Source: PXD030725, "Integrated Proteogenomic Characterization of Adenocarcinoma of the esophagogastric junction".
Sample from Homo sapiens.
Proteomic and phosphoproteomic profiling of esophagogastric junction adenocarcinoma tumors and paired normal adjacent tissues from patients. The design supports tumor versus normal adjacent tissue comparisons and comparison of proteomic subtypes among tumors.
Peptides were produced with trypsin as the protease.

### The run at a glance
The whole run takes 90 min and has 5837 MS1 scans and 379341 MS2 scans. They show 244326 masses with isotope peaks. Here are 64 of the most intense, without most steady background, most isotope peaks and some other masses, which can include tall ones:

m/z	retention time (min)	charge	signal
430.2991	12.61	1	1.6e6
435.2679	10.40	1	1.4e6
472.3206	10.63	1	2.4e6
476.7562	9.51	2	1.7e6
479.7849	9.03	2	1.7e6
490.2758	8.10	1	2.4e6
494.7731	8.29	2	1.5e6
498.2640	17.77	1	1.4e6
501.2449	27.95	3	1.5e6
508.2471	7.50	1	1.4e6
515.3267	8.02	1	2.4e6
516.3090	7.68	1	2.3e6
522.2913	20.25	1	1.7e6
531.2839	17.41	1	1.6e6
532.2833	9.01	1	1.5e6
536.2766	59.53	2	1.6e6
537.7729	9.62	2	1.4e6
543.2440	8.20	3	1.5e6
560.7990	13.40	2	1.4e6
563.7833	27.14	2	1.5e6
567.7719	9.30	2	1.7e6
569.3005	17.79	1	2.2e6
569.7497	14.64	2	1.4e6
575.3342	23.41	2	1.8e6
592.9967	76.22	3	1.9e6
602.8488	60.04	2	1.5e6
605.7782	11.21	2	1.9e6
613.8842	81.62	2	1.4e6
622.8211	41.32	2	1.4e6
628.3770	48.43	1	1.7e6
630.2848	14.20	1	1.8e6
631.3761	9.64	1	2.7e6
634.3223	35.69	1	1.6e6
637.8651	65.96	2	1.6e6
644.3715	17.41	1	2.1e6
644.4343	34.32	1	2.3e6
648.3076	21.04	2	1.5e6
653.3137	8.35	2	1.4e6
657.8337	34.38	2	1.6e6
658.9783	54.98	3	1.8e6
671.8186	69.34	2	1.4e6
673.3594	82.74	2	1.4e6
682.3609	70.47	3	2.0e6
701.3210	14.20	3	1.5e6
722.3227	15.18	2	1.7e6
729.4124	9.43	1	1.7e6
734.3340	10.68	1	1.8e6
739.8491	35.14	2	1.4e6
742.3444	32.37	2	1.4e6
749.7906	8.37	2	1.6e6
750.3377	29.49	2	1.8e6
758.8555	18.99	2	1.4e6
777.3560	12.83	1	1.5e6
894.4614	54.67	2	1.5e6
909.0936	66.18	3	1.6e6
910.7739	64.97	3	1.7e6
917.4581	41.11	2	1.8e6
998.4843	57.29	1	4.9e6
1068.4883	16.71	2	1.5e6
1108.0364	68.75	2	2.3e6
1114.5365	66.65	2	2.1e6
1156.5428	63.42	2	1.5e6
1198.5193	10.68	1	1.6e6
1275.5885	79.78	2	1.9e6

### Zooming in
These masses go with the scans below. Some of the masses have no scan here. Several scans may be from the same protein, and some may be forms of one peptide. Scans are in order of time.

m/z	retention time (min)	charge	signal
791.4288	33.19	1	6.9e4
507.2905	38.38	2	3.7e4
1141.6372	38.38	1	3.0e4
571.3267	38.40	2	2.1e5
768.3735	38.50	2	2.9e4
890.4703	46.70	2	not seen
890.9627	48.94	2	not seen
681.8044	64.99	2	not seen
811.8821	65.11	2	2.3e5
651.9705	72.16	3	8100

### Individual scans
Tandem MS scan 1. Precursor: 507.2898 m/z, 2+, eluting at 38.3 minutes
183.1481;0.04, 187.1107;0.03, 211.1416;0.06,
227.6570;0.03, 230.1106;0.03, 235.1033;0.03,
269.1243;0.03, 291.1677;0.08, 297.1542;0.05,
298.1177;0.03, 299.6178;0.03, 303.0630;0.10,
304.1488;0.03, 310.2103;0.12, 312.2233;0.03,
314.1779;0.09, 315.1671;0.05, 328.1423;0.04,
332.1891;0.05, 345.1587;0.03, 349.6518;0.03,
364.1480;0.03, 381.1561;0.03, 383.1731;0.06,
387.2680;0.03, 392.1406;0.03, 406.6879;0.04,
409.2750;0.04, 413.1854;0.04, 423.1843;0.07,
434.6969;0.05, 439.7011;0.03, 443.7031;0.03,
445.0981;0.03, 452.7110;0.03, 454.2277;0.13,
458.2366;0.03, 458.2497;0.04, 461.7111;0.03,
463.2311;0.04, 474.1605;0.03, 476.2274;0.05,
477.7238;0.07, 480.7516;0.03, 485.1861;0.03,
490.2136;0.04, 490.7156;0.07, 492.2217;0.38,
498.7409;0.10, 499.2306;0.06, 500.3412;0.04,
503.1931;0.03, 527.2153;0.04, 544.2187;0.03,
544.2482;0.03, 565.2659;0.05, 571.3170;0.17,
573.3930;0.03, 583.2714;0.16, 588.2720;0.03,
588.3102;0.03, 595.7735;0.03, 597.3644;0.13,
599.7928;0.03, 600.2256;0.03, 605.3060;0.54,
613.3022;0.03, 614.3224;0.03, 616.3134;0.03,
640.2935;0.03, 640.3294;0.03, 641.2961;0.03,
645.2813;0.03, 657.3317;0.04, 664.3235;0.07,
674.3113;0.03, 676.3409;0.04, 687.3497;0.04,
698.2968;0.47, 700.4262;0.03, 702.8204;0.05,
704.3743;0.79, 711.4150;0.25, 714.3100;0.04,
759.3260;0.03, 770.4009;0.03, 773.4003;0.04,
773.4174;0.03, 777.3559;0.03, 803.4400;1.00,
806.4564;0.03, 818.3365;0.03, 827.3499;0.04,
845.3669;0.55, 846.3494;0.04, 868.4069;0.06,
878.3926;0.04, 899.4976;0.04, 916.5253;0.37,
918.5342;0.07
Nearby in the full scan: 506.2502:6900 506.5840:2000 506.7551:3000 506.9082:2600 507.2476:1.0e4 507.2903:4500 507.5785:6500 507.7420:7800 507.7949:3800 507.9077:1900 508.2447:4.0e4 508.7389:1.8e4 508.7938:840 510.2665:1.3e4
Possible peptides:
1. PLVVIC[Carbamidomethyl]QGK (0.99)
Protein: Dihydropyrimidinase-related protein 3 (DPYSL3, Q14195)
Ions assigned: a(2) 183.1481, y(2)-NH3 187.1107, b(2) 211.1416, b(3) 310.2103, y(3)-H2O 314.1779, y(3)-NH3 315.1671, y(3) 332.1891, b(4) 409.2750, y(4) 492.2217, y(5)-NH3 588.2720, y(5) 605.3060, y(6)-NH3 687.3497, y(6) 704.3743, y(7) 803.4400, y(8)-NH3 899.4976, y(8) 916.5253

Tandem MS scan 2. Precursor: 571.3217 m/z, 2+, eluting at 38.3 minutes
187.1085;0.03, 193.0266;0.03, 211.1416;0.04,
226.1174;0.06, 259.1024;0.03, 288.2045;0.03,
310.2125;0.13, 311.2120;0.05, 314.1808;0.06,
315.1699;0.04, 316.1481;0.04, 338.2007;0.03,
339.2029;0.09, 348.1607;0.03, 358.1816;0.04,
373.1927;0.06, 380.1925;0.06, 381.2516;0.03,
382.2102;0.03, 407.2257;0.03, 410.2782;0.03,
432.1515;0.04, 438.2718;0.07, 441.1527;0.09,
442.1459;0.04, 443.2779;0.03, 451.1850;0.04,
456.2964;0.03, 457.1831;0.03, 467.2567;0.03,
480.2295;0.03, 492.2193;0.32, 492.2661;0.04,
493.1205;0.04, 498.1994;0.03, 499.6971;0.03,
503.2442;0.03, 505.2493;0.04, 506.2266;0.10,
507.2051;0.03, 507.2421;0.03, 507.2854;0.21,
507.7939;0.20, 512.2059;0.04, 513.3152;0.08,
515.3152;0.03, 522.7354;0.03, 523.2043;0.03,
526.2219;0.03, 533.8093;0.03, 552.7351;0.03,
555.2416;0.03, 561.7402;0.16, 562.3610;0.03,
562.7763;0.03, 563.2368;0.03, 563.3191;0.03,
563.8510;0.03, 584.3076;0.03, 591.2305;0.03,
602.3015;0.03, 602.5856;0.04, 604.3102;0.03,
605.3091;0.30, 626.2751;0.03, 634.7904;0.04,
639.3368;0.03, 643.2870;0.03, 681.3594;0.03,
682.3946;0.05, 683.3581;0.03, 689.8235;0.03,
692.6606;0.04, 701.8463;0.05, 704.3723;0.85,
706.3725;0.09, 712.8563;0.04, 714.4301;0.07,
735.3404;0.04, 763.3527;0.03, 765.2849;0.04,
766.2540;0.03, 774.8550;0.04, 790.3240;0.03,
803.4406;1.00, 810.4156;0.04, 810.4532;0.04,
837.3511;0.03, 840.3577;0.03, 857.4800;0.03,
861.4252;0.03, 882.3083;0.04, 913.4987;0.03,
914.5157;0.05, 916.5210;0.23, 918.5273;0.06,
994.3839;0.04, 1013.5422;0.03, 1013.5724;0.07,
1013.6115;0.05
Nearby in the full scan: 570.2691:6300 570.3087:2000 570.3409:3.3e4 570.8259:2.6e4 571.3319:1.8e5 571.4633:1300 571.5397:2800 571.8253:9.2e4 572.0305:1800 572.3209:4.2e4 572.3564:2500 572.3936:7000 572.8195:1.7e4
Relative to scan 1, this peptide measures about 128.06 Da heavier. The two peak together, so the shorter may have broken off the longer in the ion source. Recurring here: scan 1's y(4), y(5), y(6), y(7) and y(8). Shifted by that mass: that scan's b(2) to 339.2029 (b(4) here), b(3) to 438.2718 (b(5) here).
Possible peptides:
1. GAPLVVIC[Carbamidomethyl]QGK (0.99)
Protein: Dihydropyrimidinase-related protein 3 (DPYSL3, Q14195)
Ions assigned: y(2)-NH3 187.1085, internal-PL 211.1416, b(3) 226.1174, internal-PLV 310.2125, y(3)-H2O 314.1808, y(3)-NH3 315.1699, b(4) 339.2029, b(5) 438.2718, y(4) 492.2193, y(9)²⁺ 507.2854, y(5) 605.3091, internal-PLVVIC[Carbamidomethyl] 682.3946, y(6) 704.3723, y(7) 803.4406, b(8) 810.4532, y(8) 916.5210, y(9) 1013.5724

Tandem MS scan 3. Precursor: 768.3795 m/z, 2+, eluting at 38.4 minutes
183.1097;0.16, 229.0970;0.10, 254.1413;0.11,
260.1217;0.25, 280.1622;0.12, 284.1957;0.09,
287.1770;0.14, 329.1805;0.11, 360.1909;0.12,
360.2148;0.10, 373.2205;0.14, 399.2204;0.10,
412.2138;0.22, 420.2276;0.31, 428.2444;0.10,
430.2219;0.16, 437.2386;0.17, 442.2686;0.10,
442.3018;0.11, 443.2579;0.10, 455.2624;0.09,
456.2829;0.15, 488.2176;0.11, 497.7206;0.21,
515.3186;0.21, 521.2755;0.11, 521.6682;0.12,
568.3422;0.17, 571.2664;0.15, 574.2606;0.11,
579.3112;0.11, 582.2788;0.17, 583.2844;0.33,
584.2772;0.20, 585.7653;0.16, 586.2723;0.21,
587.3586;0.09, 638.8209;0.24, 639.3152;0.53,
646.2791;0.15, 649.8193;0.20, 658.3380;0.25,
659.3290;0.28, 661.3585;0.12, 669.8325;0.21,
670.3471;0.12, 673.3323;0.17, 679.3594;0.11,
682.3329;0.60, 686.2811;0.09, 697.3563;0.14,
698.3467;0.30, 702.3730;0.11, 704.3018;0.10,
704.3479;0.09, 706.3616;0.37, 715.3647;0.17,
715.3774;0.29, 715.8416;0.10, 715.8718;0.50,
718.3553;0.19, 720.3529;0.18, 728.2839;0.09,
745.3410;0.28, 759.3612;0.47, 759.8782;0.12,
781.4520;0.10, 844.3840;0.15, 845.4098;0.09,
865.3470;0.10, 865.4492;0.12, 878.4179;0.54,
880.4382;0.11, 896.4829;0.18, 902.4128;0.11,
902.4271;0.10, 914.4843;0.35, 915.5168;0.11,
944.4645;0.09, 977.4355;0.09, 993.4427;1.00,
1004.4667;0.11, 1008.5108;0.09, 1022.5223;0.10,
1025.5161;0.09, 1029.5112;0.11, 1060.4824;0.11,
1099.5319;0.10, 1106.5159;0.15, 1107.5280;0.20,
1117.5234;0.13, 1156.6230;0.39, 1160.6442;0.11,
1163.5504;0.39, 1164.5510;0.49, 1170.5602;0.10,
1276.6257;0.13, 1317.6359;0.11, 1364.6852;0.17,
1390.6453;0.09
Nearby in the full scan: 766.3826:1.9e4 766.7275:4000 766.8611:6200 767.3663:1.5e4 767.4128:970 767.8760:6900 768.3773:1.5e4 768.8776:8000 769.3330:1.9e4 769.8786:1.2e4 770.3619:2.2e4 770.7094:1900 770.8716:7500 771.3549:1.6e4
Possible peptides:
1. TASLGIDGTHYWSK (0.99)
Protein: Dihydropyrimidinase-related protein 3 (DPYSL3, Q14195)
Ions assigned: b(3) 260.1217, internal-LGI 284.1957, internal-ASLG 329.1805, b(5)-H2O 412.2138, y(3) 420.2276, b(5) 430.2219, y(8)-H2O²⁺ 488.2176, y(10)²⁺ 582.2788, y(4) 583.2844, y(11)²⁺ 638.8209, b(7) 658.3380, y(12)-H2O²⁺ 673.3323, y(12)²⁺ 682.3329, b(8)-H2O 697.3563, b(8) 715.3647, y(5) 720.3529, parent-H2O²⁺ 759.3612, parent-NH3²⁺ 759.8782, y(7) 878.4179, y(8) 993.4427, y(9) 1106.5159, y(9) 13C 1107.5280, y(10) 1163.5504, y(10) 13C 1164.5510, y(11) 1276.6257

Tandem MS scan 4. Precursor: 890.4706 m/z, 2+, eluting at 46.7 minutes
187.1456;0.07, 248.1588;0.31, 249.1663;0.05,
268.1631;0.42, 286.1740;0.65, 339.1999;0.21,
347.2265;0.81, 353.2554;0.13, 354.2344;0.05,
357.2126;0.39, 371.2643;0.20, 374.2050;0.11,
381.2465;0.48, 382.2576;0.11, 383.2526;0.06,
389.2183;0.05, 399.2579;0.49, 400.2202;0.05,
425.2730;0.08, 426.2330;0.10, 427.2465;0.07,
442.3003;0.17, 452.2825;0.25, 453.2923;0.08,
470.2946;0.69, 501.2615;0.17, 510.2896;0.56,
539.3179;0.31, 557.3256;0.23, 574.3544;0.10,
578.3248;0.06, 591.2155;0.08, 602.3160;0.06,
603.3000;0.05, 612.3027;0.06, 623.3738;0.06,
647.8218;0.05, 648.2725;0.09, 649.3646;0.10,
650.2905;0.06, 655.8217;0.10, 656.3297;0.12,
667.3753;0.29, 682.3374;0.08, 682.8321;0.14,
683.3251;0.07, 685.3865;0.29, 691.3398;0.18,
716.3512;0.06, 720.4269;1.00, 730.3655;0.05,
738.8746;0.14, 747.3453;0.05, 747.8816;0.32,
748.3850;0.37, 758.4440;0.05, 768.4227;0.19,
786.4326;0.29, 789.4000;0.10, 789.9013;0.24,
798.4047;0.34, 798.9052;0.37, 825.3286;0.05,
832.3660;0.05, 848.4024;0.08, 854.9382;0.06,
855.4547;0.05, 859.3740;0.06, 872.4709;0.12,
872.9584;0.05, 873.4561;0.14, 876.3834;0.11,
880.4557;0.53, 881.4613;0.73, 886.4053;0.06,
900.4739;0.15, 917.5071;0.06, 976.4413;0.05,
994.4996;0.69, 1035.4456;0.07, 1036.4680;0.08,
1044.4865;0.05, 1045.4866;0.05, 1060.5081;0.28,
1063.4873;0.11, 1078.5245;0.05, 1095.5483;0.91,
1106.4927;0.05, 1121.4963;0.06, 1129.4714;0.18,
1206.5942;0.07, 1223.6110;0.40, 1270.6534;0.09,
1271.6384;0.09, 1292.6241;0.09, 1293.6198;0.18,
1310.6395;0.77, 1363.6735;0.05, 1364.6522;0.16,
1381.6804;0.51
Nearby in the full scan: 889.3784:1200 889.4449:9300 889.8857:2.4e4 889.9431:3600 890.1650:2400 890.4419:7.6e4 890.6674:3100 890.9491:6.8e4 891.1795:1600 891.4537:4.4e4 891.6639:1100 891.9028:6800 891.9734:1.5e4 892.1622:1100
Possible peptides:
1. AITIASQTNC[Carbamidomethyl]PLYVTK (0.99)
Protein: Dihydropyrimidinase-related protein 3 (DPYSL3, Q14195)
Ions assigned: y(2) 248.1588, b(3)-H2O 268.1631, b(3) 286.1740, y(3) 347.2265, a(4) 371.2643, internal-PLY 374.2050, b(4)-H2O 381.2465, b(4) 399.2579, internal-IASQ 400.2202, a(5) 442.3003, b(5)-H2O 452.2825, b(5) 470.2946, y(4) 510.2896, b(6)-H2O 539.3179, b(6) 557.3256, y(10)-H2O²⁺ 603.3000, y(10)²⁺ 612.3027, y(5) 623.3738, y(11)²⁺ 655.8217, b(7)-H2O 667.3753, y(12)-H2O²⁺ 682.3374, y(12)-NH3²⁺ 682.8321, b(7) 685.3865, y(12)²⁺ 691.3398, y(6) 720.4269, y(13)-H2O²⁺ 738.8746, y(13)²⁺ 747.8816, y(13)²⁺ 13C 748.3850, b(8)-H2O 768.4227, b(8) 786.4326, y(14)-H2O²⁺ 789.4000, y(14)-NH3²⁺ 789.9013, y(14)²⁺ 798.4047, y(14)²⁺ 13C 798.9052, y(15)²⁺ 854.9382, y(7) 880.4557, parent-H2O²⁺ 881.4613, b(9) 900.4739, y(8) 994.4996, b(10) 1060.5081, y(9)-NH3 1078.5245, y(9) 1095.5483, y(10) 1223.6110, b(12) 1270.6534, y(11)-H2O 1292.6241, y(11)-NH3 1293.6198, y(11) 1310.6395, y(12)-H2O 1363.6735, y(12)-NH3 1364.6522, y(12) 1381.6804

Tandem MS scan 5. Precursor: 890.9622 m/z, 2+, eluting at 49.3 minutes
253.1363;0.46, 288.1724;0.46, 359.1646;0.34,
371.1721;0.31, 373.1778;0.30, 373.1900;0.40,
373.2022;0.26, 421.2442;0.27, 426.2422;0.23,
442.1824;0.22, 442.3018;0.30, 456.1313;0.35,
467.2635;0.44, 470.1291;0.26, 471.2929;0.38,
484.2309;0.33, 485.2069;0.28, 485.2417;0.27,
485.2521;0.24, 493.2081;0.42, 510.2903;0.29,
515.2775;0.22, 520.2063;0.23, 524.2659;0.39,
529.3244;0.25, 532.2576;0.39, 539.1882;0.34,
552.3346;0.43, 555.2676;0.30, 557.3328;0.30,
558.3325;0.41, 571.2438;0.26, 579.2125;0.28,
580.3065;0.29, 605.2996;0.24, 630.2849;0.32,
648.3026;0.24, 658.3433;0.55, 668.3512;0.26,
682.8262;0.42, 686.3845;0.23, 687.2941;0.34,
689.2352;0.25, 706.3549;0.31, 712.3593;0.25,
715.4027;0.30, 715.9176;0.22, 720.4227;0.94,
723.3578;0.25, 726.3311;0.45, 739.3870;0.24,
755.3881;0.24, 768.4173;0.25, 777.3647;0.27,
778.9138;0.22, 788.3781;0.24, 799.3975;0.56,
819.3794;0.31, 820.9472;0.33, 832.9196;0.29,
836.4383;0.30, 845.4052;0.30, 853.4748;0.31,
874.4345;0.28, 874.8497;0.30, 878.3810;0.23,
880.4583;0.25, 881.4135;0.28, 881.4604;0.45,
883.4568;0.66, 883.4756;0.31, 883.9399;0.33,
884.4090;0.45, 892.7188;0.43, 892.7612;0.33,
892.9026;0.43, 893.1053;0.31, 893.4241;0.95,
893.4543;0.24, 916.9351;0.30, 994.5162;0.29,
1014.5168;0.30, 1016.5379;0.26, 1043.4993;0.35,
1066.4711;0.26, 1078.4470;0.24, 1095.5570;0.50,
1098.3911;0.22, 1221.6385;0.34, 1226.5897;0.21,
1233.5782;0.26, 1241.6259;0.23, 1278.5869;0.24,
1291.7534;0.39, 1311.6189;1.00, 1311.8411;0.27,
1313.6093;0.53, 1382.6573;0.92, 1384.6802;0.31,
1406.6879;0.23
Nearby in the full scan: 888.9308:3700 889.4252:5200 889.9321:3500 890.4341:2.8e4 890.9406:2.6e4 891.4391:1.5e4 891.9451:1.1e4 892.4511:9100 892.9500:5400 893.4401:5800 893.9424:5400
Relative to scan 4, this peptide measures about 0.98 Da heavier. The peaks in common include that scan's b(6), y(4), y(6), y(7), y(8) and y(9). Shifted by that mass: that scan's b(7) to 686.3845, y(11) to 1311.6189, y(12) to 1382.6573.
Possible peptides:
1. AITIASQ[Deamidated]TNC[Carbamidomethyl]PLYVTK (0.98)
Protein: Dihydropyrimidinase-related protein 3 (DPYSL3, Q14195)
Ions assigned: y(4) 510.2903, b(6) 557.3328, b(7)-H2O 668.3512, y(12)-H2O²⁺ 682.8262, b(7) 686.3845, y(6) 720.4227, y(7) 880.4583, b(9)-H2O 883.4568, y(8) 994.5162, b(10)-H2O 1043.4993, y(9) 1095.5570, y(11) 1311.6189, y(12) 1382.6573

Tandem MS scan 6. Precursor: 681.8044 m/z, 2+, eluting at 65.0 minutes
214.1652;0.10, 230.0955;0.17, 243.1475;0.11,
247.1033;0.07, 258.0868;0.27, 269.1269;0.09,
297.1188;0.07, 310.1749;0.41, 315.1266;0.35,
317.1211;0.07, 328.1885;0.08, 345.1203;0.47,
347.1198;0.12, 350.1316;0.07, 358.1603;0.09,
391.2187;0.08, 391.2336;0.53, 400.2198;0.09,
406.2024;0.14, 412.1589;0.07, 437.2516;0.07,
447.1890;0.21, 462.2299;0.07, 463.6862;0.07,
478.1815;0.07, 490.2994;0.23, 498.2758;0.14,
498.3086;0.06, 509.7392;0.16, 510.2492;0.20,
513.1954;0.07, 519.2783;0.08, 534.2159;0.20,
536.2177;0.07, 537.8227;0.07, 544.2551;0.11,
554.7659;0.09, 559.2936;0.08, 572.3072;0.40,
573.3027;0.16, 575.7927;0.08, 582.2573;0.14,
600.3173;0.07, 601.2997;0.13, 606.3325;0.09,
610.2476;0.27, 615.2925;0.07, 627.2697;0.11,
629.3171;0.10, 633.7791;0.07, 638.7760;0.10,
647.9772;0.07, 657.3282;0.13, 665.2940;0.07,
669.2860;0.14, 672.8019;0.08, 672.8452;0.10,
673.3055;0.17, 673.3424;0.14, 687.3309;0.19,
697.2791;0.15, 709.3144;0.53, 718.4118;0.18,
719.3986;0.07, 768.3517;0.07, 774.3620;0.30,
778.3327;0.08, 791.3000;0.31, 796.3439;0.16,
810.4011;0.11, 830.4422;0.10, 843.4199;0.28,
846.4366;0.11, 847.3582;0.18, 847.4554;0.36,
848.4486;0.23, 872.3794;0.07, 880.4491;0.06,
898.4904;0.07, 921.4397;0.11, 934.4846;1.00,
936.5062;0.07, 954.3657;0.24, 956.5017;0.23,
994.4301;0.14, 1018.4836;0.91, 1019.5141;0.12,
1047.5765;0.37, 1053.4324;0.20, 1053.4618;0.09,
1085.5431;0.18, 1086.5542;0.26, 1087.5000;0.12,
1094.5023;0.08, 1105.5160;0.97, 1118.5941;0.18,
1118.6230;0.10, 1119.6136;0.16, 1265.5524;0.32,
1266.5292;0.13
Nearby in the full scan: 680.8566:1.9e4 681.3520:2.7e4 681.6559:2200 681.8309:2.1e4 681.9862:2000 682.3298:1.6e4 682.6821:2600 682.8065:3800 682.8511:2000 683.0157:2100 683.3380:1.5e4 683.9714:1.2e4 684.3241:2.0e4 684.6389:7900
Possible peptides:
1. PC[Carbamidomethyl]SPFSDYVYK (0.99)
Protein: Dihydropyrimidinase-related protein 3 (DPYSL3, Q14195)
Ions assigned: a(2) 230.0955, b(2) 258.0868, y(2) 310.1749, b(3) 345.1203, internal-FSD 350.1316, y(3)-H2O 391.2336, internal-PFSD 447.1890, y(8)²⁺ 509.7392, internal-FSDY 513.1954, y(9)-H2O²⁺ 544.2551, y(4) 572.3072, internal-PFSDY 610.2476, parent-H2O²⁺ 672.8019, y(5) 687.3309, internal-PFSDYV 709.3144, y(6) 774.3620, b(7) 791.3000, y(7) 921.4397, b(8) 954.3657, y(8) 1018.4836, b(9) 1053.4324, y(9)-H2O 1087.5000, y(9) 1105.5160, y(10) 1265.5524

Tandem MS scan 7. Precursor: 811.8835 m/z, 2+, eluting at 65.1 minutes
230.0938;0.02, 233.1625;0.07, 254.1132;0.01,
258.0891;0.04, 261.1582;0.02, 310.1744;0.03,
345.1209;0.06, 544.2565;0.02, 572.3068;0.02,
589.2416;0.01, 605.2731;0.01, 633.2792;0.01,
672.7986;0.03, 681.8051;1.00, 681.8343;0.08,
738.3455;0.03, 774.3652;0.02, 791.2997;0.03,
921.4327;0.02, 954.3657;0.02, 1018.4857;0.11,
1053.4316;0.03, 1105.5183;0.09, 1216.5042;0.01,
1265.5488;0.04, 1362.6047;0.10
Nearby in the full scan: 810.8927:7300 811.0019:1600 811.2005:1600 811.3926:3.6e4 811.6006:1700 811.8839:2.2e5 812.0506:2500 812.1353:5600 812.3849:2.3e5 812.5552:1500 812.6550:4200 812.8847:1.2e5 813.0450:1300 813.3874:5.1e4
Compared with scan 6, this peptide measures about 260.16 Da heavier. Shared peaks include that scan's y(2), y(4), y(6), y(7), y(8), y(9) and y(10). Shifted by that mass: that scan's b(3) to 605.2731 (b(5) here).
Possible peptides:
1. FIPC[Carbamidomethyl]SPFSDYVYK (0.99)
Protein: Dihydropyrimidinase-related protein 3 (DPYSL3, Q14195)
Ions assigned: internal-PC[Carbamidomethyl]-CO 230.0938, a(2) 233.1625, internal-PC[Carbamidomethyl] 258.0891, b(2) 261.1582, y(2) 310.1744, internal-PC[Carbamidomethyl]S 345.1209, y(9)-H2O²⁺ 544.2565, y(4) 572.3068, internal-PC[Carbamidomethyl]SPF 589.2416, b(5) 605.2731, y(10)²⁺ 633.2792, y(11)-H2O²⁺ 672.7986, y(11)²⁺ 681.8051, y(12)²⁺ 738.3455, y(6) 774.3652, y(7) 921.4327, y(8) 1018.4857, y(9) 1105.5183, y(10) 1265.5488, y(11) 1362.6047

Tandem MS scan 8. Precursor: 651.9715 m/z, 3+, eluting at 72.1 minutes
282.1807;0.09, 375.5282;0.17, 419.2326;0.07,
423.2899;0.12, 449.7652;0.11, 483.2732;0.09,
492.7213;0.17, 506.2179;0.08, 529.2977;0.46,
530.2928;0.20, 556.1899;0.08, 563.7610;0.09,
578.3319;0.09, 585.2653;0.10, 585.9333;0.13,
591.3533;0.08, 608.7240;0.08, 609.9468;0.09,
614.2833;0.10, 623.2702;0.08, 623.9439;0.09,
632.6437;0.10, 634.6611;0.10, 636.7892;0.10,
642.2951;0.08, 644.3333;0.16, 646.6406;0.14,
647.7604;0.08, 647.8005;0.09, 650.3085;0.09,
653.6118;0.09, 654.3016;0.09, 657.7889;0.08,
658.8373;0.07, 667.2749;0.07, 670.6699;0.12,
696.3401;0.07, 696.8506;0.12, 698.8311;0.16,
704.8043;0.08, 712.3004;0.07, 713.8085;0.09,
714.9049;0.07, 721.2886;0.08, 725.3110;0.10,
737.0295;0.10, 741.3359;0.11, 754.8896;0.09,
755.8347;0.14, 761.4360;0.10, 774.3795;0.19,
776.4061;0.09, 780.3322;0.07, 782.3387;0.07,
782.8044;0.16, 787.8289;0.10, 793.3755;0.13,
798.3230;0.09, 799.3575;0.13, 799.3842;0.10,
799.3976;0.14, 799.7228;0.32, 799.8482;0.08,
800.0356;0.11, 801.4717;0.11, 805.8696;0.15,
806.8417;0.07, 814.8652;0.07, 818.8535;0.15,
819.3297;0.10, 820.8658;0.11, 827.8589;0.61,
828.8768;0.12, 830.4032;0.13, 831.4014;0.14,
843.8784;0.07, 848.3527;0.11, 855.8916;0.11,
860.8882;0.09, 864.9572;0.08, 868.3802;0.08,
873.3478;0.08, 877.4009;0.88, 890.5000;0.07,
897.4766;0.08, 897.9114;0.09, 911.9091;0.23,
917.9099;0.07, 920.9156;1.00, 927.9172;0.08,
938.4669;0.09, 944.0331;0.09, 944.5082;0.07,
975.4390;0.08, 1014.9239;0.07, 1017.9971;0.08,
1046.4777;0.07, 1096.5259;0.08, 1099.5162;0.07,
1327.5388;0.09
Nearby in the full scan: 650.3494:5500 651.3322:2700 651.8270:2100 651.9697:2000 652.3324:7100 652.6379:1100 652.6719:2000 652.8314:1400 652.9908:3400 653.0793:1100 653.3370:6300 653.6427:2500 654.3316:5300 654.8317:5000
Possible peptides:
1. ISVGSDSDLVIWDPDAVK, carrying a calcium ion in place of two protons (+37.947 Da) at an undetermined site (0.90)
Protein: Dihydropyrimidinase-related protein 3 (DPYSL3, Q14195)
Ions assigned: b(3)-H2O 282.1807, y(5) 529.2977, y(16)³⁺ 585.2653, y(17)³⁺ 614.2833, y(6) 644.3333, y(13)²⁺ 755.8347, y(14)²⁺ 799.3575, y(15)-H2O²⁺ 818.8535, y(15)²⁺ 827.8589, y(7) 830.4032, y(16)²⁺ 877.4009, y(17)-H2O²⁺ 911.9091, y(17)²⁺ 920.9156

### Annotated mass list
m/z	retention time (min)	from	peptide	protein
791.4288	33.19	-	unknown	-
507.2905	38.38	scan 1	PLVVIC[Carbamidomethyl]QGK	DPYSL3
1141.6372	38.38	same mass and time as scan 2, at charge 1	GAPLVVIC[Carbamidomethyl]QGK	DPYSL3
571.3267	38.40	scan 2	GAPLVVIC[Carbamidomethyl]QGK	DPYSL3
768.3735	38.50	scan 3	TASLGIDGTHYWSK	DPYSL3
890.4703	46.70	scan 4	AITIASQTNC[Carbamidomethyl]PLYVTK	DPYSL3
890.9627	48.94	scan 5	AITIASQ[Deamidated]TNC[Carbamidomethyl]PLYVTK	DPYSL3
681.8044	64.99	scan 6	PC[Carbamidomethyl]SPFSDYVYK	DPYSL3
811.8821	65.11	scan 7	FIPC[Carbamidomethyl]SPFSDYVYK	DPYSL3
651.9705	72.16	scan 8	ISVGSDSDLVIWDPDAVK + a calcium ion in place of two protons (+37.947 Da) (site open)	DPYSL3

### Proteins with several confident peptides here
- Scans 1, 2, 3, 4, 5, 6, 7 and 8: 7 peptides of Dihydropyrimidinase-related protein 3 (DPYSL3, Q14195). These scans cover residues 239-254, 280-293, 401-418, 441-451 and 468-480 of its 570 residues.